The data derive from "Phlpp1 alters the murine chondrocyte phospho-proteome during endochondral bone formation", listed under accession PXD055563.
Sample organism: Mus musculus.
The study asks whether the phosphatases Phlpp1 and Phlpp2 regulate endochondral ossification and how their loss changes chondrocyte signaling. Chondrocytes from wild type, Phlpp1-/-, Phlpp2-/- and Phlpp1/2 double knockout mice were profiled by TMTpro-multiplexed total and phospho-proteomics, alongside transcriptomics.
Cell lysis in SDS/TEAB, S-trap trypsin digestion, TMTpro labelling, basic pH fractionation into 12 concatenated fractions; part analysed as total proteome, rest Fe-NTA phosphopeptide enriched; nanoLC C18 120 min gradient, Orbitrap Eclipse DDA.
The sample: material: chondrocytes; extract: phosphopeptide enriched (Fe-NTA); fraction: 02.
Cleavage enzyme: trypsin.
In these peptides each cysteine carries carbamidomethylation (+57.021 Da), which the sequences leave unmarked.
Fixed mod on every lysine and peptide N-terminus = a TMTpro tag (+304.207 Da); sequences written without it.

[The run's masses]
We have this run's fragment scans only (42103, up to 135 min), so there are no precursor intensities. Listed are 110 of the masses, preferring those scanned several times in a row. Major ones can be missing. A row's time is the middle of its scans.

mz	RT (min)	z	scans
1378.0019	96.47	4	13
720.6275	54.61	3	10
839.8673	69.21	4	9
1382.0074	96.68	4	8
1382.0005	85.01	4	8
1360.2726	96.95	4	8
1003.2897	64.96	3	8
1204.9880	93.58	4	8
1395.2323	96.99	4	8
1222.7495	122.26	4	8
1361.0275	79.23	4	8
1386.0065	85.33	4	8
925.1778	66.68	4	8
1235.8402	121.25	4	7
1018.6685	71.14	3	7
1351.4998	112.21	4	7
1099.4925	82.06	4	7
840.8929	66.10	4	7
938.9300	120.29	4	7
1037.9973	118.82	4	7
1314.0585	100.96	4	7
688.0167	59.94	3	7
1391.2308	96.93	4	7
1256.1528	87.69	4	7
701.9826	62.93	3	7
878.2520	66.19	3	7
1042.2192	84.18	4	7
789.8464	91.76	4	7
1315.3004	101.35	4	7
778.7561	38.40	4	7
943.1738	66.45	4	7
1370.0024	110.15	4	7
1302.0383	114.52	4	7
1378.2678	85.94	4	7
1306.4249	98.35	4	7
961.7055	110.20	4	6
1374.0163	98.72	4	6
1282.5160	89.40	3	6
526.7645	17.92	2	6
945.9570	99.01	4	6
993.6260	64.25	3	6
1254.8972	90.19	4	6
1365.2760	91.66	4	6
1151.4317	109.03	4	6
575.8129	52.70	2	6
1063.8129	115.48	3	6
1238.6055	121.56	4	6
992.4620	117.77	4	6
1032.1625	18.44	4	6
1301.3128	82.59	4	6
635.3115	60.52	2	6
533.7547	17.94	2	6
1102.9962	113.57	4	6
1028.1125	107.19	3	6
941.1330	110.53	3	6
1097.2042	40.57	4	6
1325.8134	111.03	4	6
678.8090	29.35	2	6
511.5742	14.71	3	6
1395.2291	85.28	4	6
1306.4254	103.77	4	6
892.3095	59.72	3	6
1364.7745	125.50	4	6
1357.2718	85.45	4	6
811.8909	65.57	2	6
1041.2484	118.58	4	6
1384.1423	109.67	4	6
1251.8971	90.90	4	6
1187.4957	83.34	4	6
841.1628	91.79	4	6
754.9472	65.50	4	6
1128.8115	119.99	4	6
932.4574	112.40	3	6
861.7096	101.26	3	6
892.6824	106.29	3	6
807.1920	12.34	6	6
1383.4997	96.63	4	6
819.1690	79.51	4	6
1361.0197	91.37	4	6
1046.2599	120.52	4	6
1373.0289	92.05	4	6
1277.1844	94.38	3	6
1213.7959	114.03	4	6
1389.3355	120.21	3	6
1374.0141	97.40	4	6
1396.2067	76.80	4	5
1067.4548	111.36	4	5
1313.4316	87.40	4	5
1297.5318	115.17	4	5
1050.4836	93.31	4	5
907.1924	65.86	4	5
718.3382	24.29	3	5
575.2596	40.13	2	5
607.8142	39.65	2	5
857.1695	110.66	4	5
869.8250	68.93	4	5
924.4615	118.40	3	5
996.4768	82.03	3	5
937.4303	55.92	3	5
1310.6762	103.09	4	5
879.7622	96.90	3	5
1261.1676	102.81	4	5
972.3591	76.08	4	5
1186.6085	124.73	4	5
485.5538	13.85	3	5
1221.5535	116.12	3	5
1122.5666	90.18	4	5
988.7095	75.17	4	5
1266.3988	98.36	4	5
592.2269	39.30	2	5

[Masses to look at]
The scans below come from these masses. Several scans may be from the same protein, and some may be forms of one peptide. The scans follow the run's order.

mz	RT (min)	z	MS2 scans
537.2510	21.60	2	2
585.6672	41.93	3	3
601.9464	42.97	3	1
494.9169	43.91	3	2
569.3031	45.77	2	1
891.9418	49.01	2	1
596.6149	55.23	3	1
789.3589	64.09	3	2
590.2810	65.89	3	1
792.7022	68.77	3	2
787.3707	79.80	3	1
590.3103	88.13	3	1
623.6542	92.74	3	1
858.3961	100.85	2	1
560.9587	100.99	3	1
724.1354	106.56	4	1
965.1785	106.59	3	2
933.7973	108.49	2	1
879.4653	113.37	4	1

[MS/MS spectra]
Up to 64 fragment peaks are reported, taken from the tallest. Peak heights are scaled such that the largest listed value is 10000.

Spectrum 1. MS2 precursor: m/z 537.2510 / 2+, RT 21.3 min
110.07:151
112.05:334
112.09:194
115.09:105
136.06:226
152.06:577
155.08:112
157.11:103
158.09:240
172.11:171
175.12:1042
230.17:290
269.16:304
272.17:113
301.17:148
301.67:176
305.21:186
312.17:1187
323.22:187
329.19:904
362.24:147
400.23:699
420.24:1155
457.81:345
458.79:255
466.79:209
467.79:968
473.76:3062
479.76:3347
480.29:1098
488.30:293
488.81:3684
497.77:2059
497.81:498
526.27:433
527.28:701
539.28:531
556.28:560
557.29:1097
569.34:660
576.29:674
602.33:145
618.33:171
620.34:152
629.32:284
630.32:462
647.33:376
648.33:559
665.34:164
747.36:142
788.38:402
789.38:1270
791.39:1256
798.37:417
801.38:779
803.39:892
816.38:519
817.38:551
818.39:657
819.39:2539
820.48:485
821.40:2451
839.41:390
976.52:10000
Fragment annotation:
175.12 y1 +R
329.19 y3 +PG
400.23 y4 +A
420.24 b1 +D
157.11 y1-H2O
158.09 y1-NH3
312.17 y3-NH3
556.28 y6-H3PO4
576.29 b3-H3PO4
647.33 b4-H3PO4
112.09 Imm-R-NH3
305.21 intact tag
Sequence: DSS[Phospho]APGR (confidence 0.40); or DS[Phospho]SAPGR (confidence 0.25)
The peaks do not settle the modification site.
Protein: GATOR1 complex protein DEPDC5 (Depdc5, P61460), if the peptide is right

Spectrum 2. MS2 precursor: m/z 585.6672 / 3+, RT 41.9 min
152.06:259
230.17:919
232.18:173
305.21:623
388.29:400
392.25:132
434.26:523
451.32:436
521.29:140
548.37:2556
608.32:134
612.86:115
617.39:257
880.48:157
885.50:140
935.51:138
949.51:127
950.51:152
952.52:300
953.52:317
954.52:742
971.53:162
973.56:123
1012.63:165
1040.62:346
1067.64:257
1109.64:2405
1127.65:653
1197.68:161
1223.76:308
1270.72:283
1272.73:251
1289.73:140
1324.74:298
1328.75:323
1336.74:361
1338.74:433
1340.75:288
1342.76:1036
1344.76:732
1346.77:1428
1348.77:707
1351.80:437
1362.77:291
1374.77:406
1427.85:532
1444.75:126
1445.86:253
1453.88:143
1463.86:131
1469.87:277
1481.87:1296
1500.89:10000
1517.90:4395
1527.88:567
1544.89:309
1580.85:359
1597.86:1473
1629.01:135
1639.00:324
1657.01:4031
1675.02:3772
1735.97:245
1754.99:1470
Fragment annotation:
451.32 y1 +K
548.37 y2 +P
434.26 b1 +E
521.29 b2 +S
608.32 b3 +S
1040.62 b4 +K
617.39 y3-H3PO4
1223.76 y6-H3PO4
1109.64 b5-H3PO4
1012.63 a4
1754.99 parent
305.21 intact tag
Sequence: ESSKS[Phospho]PK (confidence 0.90)
Protein: Rho guanine nucleotide exchange factor 6 (Arhgef6, Q8K4I3)

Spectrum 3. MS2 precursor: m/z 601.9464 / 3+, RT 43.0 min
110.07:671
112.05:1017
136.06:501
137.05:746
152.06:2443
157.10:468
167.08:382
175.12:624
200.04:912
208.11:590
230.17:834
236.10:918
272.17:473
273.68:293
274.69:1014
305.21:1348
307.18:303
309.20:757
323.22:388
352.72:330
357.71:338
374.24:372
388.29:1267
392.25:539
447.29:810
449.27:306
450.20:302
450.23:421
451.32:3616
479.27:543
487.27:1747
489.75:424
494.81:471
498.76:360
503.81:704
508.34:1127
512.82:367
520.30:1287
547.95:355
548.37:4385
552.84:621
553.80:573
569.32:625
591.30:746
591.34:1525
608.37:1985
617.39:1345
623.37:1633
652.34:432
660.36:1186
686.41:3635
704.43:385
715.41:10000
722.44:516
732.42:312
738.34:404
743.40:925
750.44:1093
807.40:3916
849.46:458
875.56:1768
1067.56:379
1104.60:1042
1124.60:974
Fragment annotation:
451.32 y1 +K
548.37 y2 +P
274.69 y2++
450.23 y5++ +PSS[Phospho]
392.25 b1 +S
449.27 b2 +G
520.30 b3 +A
591.34 b4 +A
617.39 y3-H3PO4
309.20 y3-H3PO4++
704.43 y4-H3PO4
352.72 y4-H3PO4++
660.36 b5-H3PO4
807.40 b6-H3PO4
305.21 intact tag
Sequence: SGAAS[Phospho]M[Oxidation]PSS[Phospho]PK (confidence 0.98)
Protein: Pleckstrin homology-like domain family B member 2 (Phldb2, Q8K1N2)

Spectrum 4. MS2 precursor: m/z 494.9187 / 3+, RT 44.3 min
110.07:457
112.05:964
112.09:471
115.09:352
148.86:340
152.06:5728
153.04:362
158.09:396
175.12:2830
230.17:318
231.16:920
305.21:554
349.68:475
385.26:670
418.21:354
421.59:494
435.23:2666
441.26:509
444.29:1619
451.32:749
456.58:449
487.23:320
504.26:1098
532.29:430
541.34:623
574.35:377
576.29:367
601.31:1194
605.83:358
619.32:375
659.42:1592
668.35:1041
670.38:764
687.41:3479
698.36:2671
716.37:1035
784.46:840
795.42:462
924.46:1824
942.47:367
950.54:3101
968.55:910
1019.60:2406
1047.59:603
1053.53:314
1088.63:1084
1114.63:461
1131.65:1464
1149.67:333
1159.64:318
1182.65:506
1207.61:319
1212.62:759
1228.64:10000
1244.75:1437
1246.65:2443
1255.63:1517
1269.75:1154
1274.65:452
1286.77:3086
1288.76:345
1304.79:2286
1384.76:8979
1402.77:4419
Fragment annotation:
175.12 y1 +R
435.23 y3 +PY
231.16 b1++ +R
687.41 b3 +PE
784.46 b4 +P
441.26 b5++ +P
158.09 y1-NH3
418.21 y3-NH3
504.26 y4-H3PO4
601.31 y5-H3PO4
698.36 y6-H3PO4
349.68 y6-H3PO4++
924.46 y8-H3PO4
541.34 b2-NH3
670.38 b3-NH3
950.54 b6-H3PO4
1047.59 b7-H3PO4
605.83 b8-H3PO4++
659.42 a3
112.09 Imm-R-NH3
305.21 intact tag
Sequence: RPEPPS[Phospho]PYR (confidence 0.99)
Protein: Uncharacterized protein C8orf76 homolog (Q9D2X8)

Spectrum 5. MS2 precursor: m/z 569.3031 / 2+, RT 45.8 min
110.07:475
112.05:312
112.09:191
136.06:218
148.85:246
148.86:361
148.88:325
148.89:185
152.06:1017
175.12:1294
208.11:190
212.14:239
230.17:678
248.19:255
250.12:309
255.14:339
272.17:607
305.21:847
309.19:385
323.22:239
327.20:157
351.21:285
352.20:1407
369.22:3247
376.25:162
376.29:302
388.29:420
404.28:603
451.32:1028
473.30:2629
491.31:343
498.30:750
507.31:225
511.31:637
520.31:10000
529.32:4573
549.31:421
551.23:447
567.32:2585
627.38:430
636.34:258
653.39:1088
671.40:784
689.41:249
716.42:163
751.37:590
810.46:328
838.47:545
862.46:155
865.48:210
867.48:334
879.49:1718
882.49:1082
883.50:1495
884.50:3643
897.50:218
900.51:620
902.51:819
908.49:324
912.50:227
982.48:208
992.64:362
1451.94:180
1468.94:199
Fragment annotation:
175.12 y1 +R
272.17 y2 +P
369.22 y3 +P
567.32 y5 +PT
404.28 b1 +V
255.14 y2-NH3
351.21 y3-H2O
352.20 y3-NH3
549.31 y5-H2O
636.34 y6-H3PO4
473.30 b2-H3PO4
671.40 b4-H3PO4
751.37 b4-H2O
376.29 a1
520.31 parent-H3PO4++
112.09 Imm-R-NH3
305.21 intact tag
Sequence: VS[Phospho]PTPPR (confidence 0.98)
Protein: Sterol regulatory element-binding protein 2 (Srebf2, Q3U1N2)

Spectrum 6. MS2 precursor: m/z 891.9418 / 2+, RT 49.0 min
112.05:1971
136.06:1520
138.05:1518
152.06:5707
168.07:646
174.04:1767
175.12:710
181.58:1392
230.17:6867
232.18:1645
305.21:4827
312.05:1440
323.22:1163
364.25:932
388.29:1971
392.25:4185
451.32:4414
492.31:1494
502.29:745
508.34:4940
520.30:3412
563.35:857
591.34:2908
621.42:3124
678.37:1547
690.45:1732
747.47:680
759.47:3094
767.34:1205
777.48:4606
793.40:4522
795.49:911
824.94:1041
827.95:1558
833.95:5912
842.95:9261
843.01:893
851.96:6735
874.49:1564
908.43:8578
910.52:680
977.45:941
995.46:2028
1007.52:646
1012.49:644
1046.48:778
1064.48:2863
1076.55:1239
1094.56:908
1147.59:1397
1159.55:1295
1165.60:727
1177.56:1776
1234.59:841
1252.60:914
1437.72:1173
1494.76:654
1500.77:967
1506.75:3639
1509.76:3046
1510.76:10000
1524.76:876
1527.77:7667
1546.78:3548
Fragment annotation:
451.32 y1 +K
508.34 y2 +G
621.42 y3 +L
392.25 b1 +S
520.30 b2 +Q
591.34 b3 +A
678.37 b4 +S
793.40 b5 +D
908.43 b6 +D
995.46 b7 +S
690.45 y4-H3PO4
777.48 y5-H3PO4
1007.52 y7-H3PO4
1094.56 y8-H3PO4
1165.60 y9-H3PO4
502.29 b2-H2O
977.45 b7-H2O
1064.48 b8-H3PO4
1177.56 b9-H3PO4
1234.59 b10-H3PO4
364.25 a1
492.31 a2
563.35 a3
842.95 parent-H3PO4++
305.21 intact tag
Sequence: SQASDDSS[Phospho]LGK (confidence 0.98)
Protein: GATOR1 complex protein DEPDC5 (Depdc5, P61460)

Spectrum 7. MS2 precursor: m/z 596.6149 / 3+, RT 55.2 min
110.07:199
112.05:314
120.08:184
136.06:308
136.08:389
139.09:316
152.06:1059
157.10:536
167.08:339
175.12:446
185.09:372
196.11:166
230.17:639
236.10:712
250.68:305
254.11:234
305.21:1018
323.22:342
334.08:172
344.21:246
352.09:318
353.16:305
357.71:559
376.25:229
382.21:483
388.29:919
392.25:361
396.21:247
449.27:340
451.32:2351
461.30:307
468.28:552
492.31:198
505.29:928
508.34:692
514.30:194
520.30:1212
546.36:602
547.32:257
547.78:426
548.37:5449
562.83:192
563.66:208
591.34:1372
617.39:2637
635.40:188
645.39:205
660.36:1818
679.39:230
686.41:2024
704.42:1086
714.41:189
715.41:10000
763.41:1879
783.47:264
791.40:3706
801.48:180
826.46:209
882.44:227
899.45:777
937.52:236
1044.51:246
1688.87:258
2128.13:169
Against scan 3, this peptide measures about 15.99 Da lighter. The peaks in common include that scan's b1, b2, b3, b4, y1 and y2.
Fragment annotation:
451.32 y1 +K
548.37 y2 +P
635.40 y3 +S
899.45 y5 +PS[Phospho]
392.25 b1 +S
449.27 b2 +G
520.30 b3 +A
591.34 b4 +A
617.39 y3-H2O
704.42 y4-H3PO4
801.48 y5-H3PO4
660.36 b5-H3PO4
791.40 b6-H3PO4
492.31 a3
157.10 internal SP-CO
167.08 internal SP-H2O
185.09 internal SP
334.08 internal PS[Phospho]S-H2O
352.09 internal PS[Phospho]S
305.21 intact tag
Sequence: SGAAS[Phospho]MPS[Phospho]SPK (confidence 0.50); or SGAAS[Phospho]MPSS[Phospho]PK (confidence 0.45)
The peaks do not settle the modification site.
Protein: Pleckstrin homology-like domain family B member 2 (Phldb2, Q8K1N2)

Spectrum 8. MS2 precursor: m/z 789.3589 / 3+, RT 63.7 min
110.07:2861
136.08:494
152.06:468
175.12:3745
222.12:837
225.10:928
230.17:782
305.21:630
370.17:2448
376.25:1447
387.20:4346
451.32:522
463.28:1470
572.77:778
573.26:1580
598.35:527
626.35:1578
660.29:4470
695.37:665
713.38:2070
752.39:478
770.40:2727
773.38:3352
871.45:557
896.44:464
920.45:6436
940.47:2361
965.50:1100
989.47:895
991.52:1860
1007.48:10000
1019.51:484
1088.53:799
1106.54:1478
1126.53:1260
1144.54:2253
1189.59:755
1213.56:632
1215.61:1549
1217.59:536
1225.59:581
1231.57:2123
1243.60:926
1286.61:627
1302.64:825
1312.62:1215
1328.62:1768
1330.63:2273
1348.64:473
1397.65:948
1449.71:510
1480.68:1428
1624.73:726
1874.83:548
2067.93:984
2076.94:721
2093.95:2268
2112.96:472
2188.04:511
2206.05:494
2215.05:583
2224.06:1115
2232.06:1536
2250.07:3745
Fragment annotation:
175.12 y1 +R
387.20 y3 +PD
573.26 y5 +GE
660.29 y6 +S
773.38 y7 +I
920.45 y8 +F
1007.48 y9 +S
1144.54 y10 +H
572.77 y10++
1231.57 y11 +S
1328.62 y12 +P
376.25 b1 +A
463.28 b2 +S
626.35 b3 +Y
713.38 b4 +S
770.40 b5 +G
871.45 b6 +T
370.17 y3-NH3
989.47 y9-H2O
1126.53 y10-H2O
1213.56 y11-H2O
1397.65 y13-H3PO4
695.37 b4-H2O
752.39 b5-H2O
940.47 b7-H3PO4
1348.64 b11-H3PO4
598.35 a3
225.10 internal SH
110.07 Imm-H
136.08 Imm-Y
305.21 intact tag
Sequence: ASYSGTS[Phospho]PSHSFISGEPDR (confidence 0.99)
Protein: Pleckstrin homology-like domain family B member 2 (Phldb2, Q8K1N2)

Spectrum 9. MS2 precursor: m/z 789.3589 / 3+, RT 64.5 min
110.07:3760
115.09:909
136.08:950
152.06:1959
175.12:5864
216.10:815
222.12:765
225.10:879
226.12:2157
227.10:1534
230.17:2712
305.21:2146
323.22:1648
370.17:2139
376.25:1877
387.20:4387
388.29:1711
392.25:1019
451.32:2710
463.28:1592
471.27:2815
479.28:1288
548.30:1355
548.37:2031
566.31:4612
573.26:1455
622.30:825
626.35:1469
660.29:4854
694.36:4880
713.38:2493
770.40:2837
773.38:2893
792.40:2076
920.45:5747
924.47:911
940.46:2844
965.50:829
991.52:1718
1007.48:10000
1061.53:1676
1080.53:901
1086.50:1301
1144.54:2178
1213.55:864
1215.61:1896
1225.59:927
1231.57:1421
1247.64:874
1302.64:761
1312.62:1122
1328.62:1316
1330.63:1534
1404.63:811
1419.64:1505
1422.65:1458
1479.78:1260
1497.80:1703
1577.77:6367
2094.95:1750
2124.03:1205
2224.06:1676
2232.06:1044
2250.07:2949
The same precursor as scan 8. The peaks in common include that scan's y5, y6, y7, y8, y9, y10, y11 and y12.
Fragment annotation:
175.12 y1 +R
387.20 y3 +PD
573.26 y5 +GE
660.29 y6 +S
773.38 y7 +I
920.45 y8 +F
1007.48 y9 +S
1144.54 y10 +H
1231.57 y11 +S
1328.62 y12 +P
376.25 b1 +A
463.28 b2 +S
626.35 b3 +Y
713.38 b4 +S
770.40 b5 +G
370.17 y3-NH3
1213.55 y11-H2O
940.46 b7-H3PO4
225.10 internal SH
227.10 internal EP
110.07 Imm-H
136.08 Imm-Y
305.21 intact tag
Sequence: ASYSGTS[Phospho]PSHSFISGEPDR (confidence 0.80); or ASYSGT[Phospho]SPSHSFISGEPDR (confidence 0.20)
The peaks do not settle the modification site.
Protein: Pleckstrin homology-like domain family B member 2 (Phldb2, Q8K1N2)

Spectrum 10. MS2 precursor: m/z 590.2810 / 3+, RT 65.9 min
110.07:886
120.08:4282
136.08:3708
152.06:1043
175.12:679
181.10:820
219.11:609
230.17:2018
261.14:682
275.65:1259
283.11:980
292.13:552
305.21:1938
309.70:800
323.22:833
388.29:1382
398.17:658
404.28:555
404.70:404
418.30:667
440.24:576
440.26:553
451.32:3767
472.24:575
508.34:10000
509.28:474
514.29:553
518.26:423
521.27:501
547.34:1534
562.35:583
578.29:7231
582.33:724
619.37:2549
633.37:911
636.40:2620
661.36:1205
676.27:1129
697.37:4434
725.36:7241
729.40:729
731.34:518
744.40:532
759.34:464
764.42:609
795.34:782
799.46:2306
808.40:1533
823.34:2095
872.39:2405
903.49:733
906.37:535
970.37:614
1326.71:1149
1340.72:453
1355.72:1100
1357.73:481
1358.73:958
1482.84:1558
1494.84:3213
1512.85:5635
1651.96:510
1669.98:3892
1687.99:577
Fragment annotation:
451.32 y1 +K
508.34 y2 +G
636.40 y3 +Q
799.46 y4 +Y
676.27 b3 +M[Oxidation]S[Phospho]G
823.34 b4 +F
970.37 b5 +M[Oxidation]
619.37 y3-NH3
521.27 b2-H3PO4
578.29 b3-H3PO4
725.36 b4-H3PO4
759.34 b4-CH4SO
872.39 b5-H3PO4
906.37 b5-CH4SO
795.34 a4
292.13 internal YQ
120.08 Imm-F
136.08 Imm-Y
305.21 intact tag
Sequence: M[Oxidation]S[Phospho]GFM[Oxidation]YQGK (confidence 0.99)
Protein: Rho guanine nucleotide exchange factor 6 (Arhgef6, Q8K4I3)

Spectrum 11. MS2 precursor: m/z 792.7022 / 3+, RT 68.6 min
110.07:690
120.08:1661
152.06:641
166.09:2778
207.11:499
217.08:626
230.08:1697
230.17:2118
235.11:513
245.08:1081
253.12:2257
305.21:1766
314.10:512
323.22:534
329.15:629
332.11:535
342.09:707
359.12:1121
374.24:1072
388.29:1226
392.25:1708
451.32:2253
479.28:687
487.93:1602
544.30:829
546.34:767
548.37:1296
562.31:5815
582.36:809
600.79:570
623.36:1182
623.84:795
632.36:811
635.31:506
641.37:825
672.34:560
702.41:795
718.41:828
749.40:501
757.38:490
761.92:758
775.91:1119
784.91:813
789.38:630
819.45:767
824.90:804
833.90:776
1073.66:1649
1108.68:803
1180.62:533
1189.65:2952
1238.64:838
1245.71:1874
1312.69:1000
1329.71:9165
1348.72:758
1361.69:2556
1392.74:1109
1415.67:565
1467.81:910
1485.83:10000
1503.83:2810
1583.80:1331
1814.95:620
Fragment annotation:
166.09 y1 +F
253.12 y2 +S
392.25 b1 +S
479.28 b2 +S
1189.65 b5 +T[Phospho]PK
623.84 b6++ +G
1361.69 b7 +D
833.90 b10++ +M[Oxidation]SA
235.11 y2-H2O
562.31 b3-H3PO4
546.34 b5-H3PO4++
632.36 b7-H3PO4++
672.34 b7-H2O++
749.40 b9-H3PO4++
789.38 b9-H2O++
784.91 b10-H3PO4++
824.90 b10-H2O++
314.10 internal DES-H2O
329.15 internal VND
332.11 internal DES
359.12 internal NDE
702.41 internal PKGD
120.08 Imm-F
305.21 intact tag
Sequence: SST[Phospho]PKGDM[Oxidation]SAVNDESF (confidence 0.95)
Protein: RING1 and YY1-binding protein (Rybp, Q8CCI5)

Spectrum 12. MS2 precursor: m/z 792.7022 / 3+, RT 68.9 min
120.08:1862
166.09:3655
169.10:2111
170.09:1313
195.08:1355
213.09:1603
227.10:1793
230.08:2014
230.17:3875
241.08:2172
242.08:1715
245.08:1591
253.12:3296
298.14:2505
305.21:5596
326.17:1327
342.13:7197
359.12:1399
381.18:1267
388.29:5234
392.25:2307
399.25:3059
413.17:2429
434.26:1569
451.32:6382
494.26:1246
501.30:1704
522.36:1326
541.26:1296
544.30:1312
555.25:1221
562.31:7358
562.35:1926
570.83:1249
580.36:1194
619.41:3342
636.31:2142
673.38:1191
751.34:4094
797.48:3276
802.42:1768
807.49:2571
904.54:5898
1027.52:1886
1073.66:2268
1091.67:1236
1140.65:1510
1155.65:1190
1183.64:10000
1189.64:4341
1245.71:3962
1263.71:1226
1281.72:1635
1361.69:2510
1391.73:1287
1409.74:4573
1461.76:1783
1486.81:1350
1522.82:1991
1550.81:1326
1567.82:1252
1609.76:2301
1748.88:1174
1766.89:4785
Fragment annotation:
166.09 y1 +F
253.12 y2 +S
392.25 b1 +S
1189.64 b5
1361.69 b7 +GD
562.31 b3-H3PO4
1091.67 b5-H3PO4
1263.71 b7-H3PO4
120.08 Imm-F
305.21 intact tag
Sequence: SST[Phospho]PKGDM[Oxidation]SAVNDESF (confidence 0.50); or SS[Phospho]TPKGDM[Oxidation]SAVNDESF (confidence 0.40)
The peaks do not settle the modification site.
Protein: RING1 and YY1-binding protein (Rybp, Q8CCI5)

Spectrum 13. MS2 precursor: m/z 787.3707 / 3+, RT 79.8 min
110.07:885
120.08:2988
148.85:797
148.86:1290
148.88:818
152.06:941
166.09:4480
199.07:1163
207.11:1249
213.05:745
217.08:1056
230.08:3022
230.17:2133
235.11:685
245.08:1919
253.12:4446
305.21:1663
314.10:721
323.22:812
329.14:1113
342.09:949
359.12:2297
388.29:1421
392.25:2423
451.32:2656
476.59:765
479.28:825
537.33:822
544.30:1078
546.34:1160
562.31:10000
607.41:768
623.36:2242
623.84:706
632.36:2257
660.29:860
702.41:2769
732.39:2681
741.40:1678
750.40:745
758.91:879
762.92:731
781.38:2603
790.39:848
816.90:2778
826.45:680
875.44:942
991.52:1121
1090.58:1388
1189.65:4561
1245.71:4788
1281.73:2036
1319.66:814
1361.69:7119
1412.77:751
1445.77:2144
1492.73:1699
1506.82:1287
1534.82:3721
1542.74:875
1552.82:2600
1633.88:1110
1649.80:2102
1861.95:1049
Against scan 11, the neutral mass is about 15.99 Da lighter. Shared peaks include that scan's b1, b2, b5, b6++, b7, y1 and y2.
Fragment annotation:
166.09 y1 +F
253.12 y2 +S
392.25 b1 +S
479.28 b2 +S
660.29 b3 +T[Phospho]
1189.65 b5 +PK
623.84 b6++ +G
1361.69 b7 +D
1492.73 b8 +M
790.39 b9++ +S
875.44 b11++ +AV
235.11 y2-H2O
562.31 b3-H3PO4
546.34 b5-H3PO4++
632.36 b7-H3PO4++
741.40 b9-H3PO4++
1552.82 b10-H3PO4
816.90 b10-H2O++
826.45 b11-H3PO4++
199.07 internal ES-H2O
217.08 internal ES
230.08 internal ND
245.08 internal DE
329.14 internal VND
359.12 internal NDE
702.41 internal PKGD
120.08 Imm-F
305.21 intact tag
Sequence: SST[Phospho]PKGDMSAVNDESF (confidence 0.95)
Protein: RING1 and YY1-binding protein (Rybp, Q8CCI5)

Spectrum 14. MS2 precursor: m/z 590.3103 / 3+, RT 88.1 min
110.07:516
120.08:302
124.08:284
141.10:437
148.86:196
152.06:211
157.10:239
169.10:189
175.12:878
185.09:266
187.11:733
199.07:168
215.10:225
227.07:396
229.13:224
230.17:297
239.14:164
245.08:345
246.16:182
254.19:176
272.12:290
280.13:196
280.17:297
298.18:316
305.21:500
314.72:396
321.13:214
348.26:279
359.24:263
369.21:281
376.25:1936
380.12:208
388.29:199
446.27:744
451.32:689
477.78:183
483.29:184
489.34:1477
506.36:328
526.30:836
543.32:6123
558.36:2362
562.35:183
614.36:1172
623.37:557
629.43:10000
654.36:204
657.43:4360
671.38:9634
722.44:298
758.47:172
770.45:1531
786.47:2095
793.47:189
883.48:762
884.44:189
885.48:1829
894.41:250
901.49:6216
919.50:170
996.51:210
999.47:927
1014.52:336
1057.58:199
Fragment annotation:
175.12 y1 +R
246.16 y2 +A
359.24 y3 +L
446.27 y4 +S
543.32 y5 +P
614.36 y6 +A
671.38 y7 +G
770.45 y8 +V
885.48 y9 +D
1014.52 y10 +E
376.25 b1 +A
489.34 b2 +L
884.44 b5 +S[Phospho]VE
999.47 b6 +D
229.13 y2-NH3
526.30 y5-NH3
654.36 y7-NH3
996.51 y10-H2O
558.36 b3-H3PO4
657.43 b4-H3PO4
786.47 b5-H3PO4
901.49 b6-H3PO4
1057.58 b8-H3PO4
348.26 a1
141.10 internal AP-CO
157.10 internal VG
169.10 internal AP
185.09 internal PS
187.11 internal DV-CO
215.10 internal DV
227.07 internal ED-H2O
245.08 internal ED
272.12 internal DVG
280.17 internal PSL-H2O
298.18 internal PSL
369.21 internal APSL
305.21 intact tag
Sequence: ALS[Phospho]VEDVGAPSLAR (confidence 0.99)
Protein: cDNA sequence BC034090 (BC034090, A0A087WP46)

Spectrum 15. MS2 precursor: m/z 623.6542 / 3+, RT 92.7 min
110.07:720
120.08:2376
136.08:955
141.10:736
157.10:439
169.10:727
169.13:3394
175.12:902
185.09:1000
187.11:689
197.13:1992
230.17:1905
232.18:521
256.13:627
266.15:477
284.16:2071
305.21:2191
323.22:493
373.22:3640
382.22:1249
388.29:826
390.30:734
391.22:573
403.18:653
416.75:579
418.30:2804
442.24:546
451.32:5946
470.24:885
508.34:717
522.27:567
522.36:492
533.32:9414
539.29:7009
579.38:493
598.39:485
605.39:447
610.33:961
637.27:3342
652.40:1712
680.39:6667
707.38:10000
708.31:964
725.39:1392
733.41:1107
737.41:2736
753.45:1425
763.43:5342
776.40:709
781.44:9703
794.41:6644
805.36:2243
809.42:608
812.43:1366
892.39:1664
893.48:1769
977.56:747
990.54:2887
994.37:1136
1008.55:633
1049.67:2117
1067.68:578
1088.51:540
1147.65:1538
Fragment annotation:
175.12 y1 +R
373.22 y3 +PT
637.27 y5 +PS[Phospho]
708.31 y6 +A
805.36 y7 +P
403.18 y7++
892.39 y8 +S
1088.51 y10 +PV
418.30 b1 +I
533.32 b2 +D
680.39 b3 +F
781.44 b4 +T
977.56 b6 +PV
442.24 y4-H3PO4
539.29 y5-H3PO4
610.33 y6-H3PO4
707.38 y7-H3PO4
794.41 y8-H3PO4
893.48 y9-H3PO4
990.54 y10-H3PO4
763.43 b4-H2O
390.30 a1
652.40 a3
753.45 a4
141.10 internal PA-CO
157.10 internal SP-CO
169.10 internal PA
169.13 internal PV-CO
185.09 internal SP
187.11 internal VS
197.13 internal PV
256.13 internal SPA
266.15 internal PAP
284.16 internal PVS
120.08 Imm-F
305.21 intact tag
Sequence: IDFTPVSPAPS[Phospho]PTR (confidence 0.99)
Protein: PABIR family member 2 (Pabir2, Q6NZE7)

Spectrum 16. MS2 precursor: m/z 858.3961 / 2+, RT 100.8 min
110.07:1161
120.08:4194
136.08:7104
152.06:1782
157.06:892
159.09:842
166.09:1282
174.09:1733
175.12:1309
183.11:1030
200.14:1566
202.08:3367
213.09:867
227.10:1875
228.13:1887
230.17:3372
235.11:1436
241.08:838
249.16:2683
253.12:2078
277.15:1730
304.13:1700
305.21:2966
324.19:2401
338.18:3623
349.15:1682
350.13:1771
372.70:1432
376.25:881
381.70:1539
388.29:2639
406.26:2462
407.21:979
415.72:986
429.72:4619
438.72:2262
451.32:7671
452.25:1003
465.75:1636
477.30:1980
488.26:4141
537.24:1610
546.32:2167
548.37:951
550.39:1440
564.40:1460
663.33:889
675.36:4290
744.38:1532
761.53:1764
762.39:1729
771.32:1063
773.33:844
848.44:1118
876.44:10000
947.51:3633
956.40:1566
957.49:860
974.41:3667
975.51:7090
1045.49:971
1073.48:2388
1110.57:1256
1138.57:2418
Fragment annotation:
166.09 y1 +F
253.12 y2 +S
406.26 b1 +T
477.30 b2 +A
773.33 b4 +S[Phospho]E
974.41 b6 +SN
1073.48 b7 +V
235.11 y2-H2O
349.15 y3-H2O
350.13 y3-NH3
546.32 b3-H3PO4
675.36 b4-H3PO4
762.39 b5-H3PO4
876.44 b6-H3PO4
956.40 b6-H2O
975.51 b7-H3PO4
1138.57 b8-H3PO4
1045.49 a7
174.09 internal SN-CO
200.14 internal LN-CO
202.08 internal SN
228.13 internal LN
249.16 internal YL-CO
277.15 internal YL
120.08 Imm-F
136.08 Imm-Y
305.21 intact tag
Sequence: TAS[Phospho]ESNVYLNSF (confidence 0.99)
Protein: Pleckstrin homology-like domain family B member 2 (Phldb2, Q8K1N2)

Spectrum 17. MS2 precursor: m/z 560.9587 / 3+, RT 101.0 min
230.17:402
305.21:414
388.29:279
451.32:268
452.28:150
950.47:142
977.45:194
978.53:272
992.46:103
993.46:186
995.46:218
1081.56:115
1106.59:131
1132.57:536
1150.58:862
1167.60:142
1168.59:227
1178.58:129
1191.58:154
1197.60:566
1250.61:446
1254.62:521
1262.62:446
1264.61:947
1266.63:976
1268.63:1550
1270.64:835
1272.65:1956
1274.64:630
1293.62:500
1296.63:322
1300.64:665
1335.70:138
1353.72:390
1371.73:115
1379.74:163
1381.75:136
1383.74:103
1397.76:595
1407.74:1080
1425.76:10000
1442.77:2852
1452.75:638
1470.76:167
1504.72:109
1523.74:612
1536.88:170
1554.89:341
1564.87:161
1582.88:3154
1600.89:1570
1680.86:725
Fragment annotation: -
Sequence: not identified

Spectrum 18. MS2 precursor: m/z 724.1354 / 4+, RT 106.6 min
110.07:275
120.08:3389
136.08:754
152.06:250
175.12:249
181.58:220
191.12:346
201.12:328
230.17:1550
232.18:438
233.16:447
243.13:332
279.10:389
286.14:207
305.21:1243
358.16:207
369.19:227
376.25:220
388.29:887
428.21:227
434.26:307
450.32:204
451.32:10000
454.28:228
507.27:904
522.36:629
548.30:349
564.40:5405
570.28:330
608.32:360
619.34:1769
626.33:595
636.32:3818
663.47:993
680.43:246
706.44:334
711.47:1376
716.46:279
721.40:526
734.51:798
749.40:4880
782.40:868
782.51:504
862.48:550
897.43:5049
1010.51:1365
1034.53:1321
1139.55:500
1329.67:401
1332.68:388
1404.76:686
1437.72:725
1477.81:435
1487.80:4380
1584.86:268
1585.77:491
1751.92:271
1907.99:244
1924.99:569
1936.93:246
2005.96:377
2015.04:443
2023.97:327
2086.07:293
Fragment annotation:
451.32 y1 +K
564.40 y2 +L
711.47 y3 +F
782.51 y4 +A
626.33 y20++++
507.27 b2 +SD
636.32 b3 +E
749.40 b4 +L
862.48 b5 +L
1034.53 b7 +GD
1404.76 b10 +LTR
1585.77 b11 +T[Phospho]
1487.80 b11-H3PO4
1584.86 b12-H3PO4
1936.93 b15-NH3
608.32 a3
721.40 a4
243.13 internal EL
286.14 internal LGD
358.16 internal DEL
120.08 Imm-F
305.21 intact tag
Sequence: SDELLGDLTRT[Phospho]PPSSSAAFLK (confidence 0.80); or SDELLGDLT[Phospho]RTPPSSSAAFLK (confidence 0.05)
The peaks do not settle the modification site.
Protein: Pleckstrin homology-like domain family B member 2 (Phldb2, Q8K1N2)
Likely also present: ENAYDLEANLAVLK, 3+, precursor 724.41. Ions: b2 548.30, b3 619.34, y3 663.47, y4 734.51, b4 782.40, b5 897.43, b6 1010.51, b7 1139.55, b10 1437.72

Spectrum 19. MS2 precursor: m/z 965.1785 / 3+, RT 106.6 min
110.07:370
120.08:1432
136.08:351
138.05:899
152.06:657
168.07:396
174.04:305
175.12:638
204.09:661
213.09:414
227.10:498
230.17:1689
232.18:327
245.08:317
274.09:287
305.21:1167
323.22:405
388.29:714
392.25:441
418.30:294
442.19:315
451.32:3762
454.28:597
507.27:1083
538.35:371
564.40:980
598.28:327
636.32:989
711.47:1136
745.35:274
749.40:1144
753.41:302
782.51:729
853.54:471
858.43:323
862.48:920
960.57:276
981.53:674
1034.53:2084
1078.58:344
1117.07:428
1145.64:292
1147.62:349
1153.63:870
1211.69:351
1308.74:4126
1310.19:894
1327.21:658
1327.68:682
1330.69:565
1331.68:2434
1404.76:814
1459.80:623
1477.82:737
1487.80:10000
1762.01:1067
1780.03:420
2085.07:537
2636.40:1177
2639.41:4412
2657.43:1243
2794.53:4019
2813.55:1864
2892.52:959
Fragment annotation:
451.32 y1 +K
564.40 y2 +L
711.47 y3 +F
782.51 y4 +A
853.54 y5 +A
1211.69 y9
1308.74 y10 +P
753.41 y18+++
392.25 b1 +S
507.27 b2 +D
636.32 b3 +E
749.40 b4 +L
862.48 b5 +L
1034.53 b7 +GD
1147.62 b8 +L
1404.76 b10 +TR
1762.01 y14-H3PO4
1487.80 b11-H3PO4
2085.07 b18-H3PO4
245.08 internal DE
120.08 Imm-F
305.21 intact tag
Sequence: SDELLGDLTRT[Phospho]PPSSSAAFLK (confidence 0.80); or SDELLGDLTRTPPSSS[Phospho]AAFLK (confidence 0.05); or SDELLGDLTRTPPSS[Phospho]SAAFLK (confidence 0.05); or SDELLGDLTRTPPS[Phospho]SSAAFLK (confidence 0.05)
The peaks do not settle the modification site.
Protein: Pleckstrin homology-like domain family B member 2 (Phldb2, Q8K1N2)

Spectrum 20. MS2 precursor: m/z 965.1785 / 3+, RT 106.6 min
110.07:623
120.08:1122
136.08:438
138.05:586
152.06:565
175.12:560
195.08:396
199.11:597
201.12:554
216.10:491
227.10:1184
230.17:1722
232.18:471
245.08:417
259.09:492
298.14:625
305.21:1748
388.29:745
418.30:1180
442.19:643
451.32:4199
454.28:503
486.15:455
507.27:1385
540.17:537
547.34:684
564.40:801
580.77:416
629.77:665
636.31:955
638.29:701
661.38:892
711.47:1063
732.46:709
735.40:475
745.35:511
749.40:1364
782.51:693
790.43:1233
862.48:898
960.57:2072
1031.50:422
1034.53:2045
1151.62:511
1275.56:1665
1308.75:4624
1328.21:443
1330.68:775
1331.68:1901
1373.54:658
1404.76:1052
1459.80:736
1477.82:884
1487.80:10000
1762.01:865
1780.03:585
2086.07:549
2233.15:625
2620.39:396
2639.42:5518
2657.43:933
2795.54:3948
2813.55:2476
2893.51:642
Fragment annotation:
451.32 y1 +K
564.40 y2 +L
711.47 y3 +F
782.51 y4 +A
1308.75 y10
507.27 b2 +SD
636.31 b3 +E
749.40 b4 +L
862.48 b5 +L
1034.53 b7 +GD
1404.76 b10 +LTR
1762.01 y14-H3PO4
1487.80 b11-H3PO4
2893.51 parent
120.08 Imm-F
305.21 intact tag
Sequence: SDELLGDLTRT[Phospho]PPSSSAAFLK (confidence 0.70); or SDELLGDLTRTPPSS[Phospho]SAAFLK (confidence 0.10); or SDELLGDLTRTPPSSS[Phospho]AAFLK (confidence 0.10); or SDELLGDLTRTPPS[Phospho]SSAAFLK (confidence 0.10)
The peaks do not settle the modification site.
Protein: Pleckstrin homology-like domain family B member 2 (Phldb2, Q8K1N2)

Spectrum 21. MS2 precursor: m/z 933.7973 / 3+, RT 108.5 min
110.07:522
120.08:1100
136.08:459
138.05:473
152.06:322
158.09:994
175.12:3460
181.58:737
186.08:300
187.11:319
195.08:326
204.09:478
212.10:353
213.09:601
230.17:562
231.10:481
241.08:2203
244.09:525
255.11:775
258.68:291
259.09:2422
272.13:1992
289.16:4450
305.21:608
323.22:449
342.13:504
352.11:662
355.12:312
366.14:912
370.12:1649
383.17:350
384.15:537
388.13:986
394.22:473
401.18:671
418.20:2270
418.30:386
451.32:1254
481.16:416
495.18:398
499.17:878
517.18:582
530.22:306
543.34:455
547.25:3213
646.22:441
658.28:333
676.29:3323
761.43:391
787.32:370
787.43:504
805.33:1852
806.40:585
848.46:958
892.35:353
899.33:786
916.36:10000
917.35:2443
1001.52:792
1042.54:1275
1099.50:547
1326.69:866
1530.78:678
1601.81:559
Fragment annotation:
175.12 y1 +R
761.43 y7
848.46 y8 +S
1042.54 y10 +GH
1326.69 y13 +GNL
1530.78 y15 +GF
1601.81 y16 +A
1099.50 b7
158.09 y1-NH3
787.43 b5-H3PO4
1001.52 b7-H3PO4
110.07 Imm-H
120.08 Imm-F
305.21 intact tag
Sequence: GS[Phospho]LQDVDVAGFGNLGHSASFLAPR (confidence 0.90)
Protein: Pleckstrin homology-like domain family B member 2 (Phldb2, Q8K1N2)

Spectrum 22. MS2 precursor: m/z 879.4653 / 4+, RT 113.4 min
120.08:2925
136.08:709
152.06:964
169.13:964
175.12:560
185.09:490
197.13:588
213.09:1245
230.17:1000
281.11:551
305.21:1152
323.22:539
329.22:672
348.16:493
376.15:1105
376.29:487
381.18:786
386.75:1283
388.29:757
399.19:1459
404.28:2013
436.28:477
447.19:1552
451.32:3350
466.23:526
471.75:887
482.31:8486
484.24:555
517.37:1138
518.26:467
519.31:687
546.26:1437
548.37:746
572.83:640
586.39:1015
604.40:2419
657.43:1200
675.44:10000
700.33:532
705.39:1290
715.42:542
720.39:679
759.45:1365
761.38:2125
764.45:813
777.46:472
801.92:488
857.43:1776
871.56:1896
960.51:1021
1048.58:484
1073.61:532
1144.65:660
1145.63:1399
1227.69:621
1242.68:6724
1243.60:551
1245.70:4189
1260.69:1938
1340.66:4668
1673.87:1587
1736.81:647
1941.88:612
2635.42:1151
Fragment annotation:
175.12 y1 +R
482.31 y4 +PPL
857.43 y7 +PPT[Phospho]
1243.60 y11
1340.66 y12 +P
404.28 b1 +V
517.37 b2 +I
604.40 b3 +S
675.44 b4 +A
871.56 b6 +PV
1073.61 b8 +SD
1144.65 b9 +A
1245.70 b10 +T
759.45 y7-H3PO4
1048.58 y10-H3PO4
1145.63 y11-H3PO4
1242.68 y12-H3PO4
586.39 b3-H2O
657.43 b4-H2O
1227.69 b10-H2O
1673.87 b14-H2O
376.29 a1
169.13 internal PV-CO
185.09 internal PD-CO
197.13 internal PV
213.09 internal PD
376.15 internal PDY
399.19 internal PVSD
447.19 internal PDYA
484.24 internal PPTST
546.26 internal PDYAV
136.08 Imm-Y
305.21 intact tag
Sequence: VISAPVSDATPDYAVVTALPPTSTPPT[Phospho]PPLR (confidence 0.80); or VISAPVSDATPDYAVVTALPPTST[Phospho]PPTPPLR (confidence 0.05)
The peaks do not settle the modification site.
Protein: Protein enabled homolog (Enah, Q03173)

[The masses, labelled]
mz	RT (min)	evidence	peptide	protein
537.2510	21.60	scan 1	DSS[Phospho]APGR (only a guess)	Depdc5, if the peptide is right
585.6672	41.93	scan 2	ESSKS[Phospho]PK	Arhgef6
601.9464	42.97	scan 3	SGAAS[Phospho]M[Oxidation]PSS[Phospho]PK	Phldb2
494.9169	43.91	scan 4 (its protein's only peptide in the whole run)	RPEPPS[Phospho]PYR	Uncharacterized protein C8orf76 homolog (Q9D2X8) (rests on one peptide)
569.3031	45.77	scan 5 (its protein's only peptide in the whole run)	VS[Phospho]PTPPR	Srebf2 (rests on one peptide)
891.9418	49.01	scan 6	SQASDDSS[Phospho]LGK	Depdc5
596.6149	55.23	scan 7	SGAAS[Phospho]MPS[Phospho]SPK (site uncertain)	Phldb2
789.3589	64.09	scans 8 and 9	ASYSGTS[Phospho]PSHSFISGEPDR	Phldb2
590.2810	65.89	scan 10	M[Oxidation]S[Phospho]GFM[Oxidation]YQGK	Arhgef6
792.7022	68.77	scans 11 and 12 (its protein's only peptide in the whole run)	SST[Phospho]PKGDM[Oxidation]SAVNDESF	Rybp (rests on one peptide)
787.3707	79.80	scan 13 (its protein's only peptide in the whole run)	SST[Phospho]PKGDMSAVNDESF	Rybp (rests on one peptide)
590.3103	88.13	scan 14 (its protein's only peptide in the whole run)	ALS[Phospho]VEDVGAPSLAR	cDNA sequence BC034090 (A0A087WP46) (rests on one peptide)
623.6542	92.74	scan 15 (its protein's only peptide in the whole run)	IDFTPVSPAPS[Phospho]PTR	Pabir2 (rests on one peptide)
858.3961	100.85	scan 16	TAS[Phospho]ESNVYLNSF	Phldb2
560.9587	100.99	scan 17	unlabelled	-
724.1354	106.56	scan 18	SDELLGDLTRT[Phospho]PPSSSAAFLK (site uncertain)	Phldb2
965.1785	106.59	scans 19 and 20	SDELLGDLTRT[Phospho]PPSSSAAFLK (site uncertain)	Phldb2
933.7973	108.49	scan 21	GS[Phospho]LQDVDVAGFGNLGHSASFLAPR	Phldb2
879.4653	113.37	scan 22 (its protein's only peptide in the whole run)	VISAPVSDATPDYAVVTALPPTSTPPT[Phospho]PPLR (site uncertain)	Enah (rests on one peptide)

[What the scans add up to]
- Scans 2 and 10: 2 peptides of Rho guanine nucleotide exchange factor 6 (Arhgef6, Q8K4I3). These scans cover residues 486-494 and 617-623 of its 771 residues.
- Scans 3, 7, 8, 9, 16, 18, 19, 20 and 21: 5 peptides of Pleckstrin homology-like domain family B member 2 (Phldb2, Q8K1N2). These scans cover residues 195-205, 353-371, 509-532, 536-556 and 974-985 of its 1249 residues.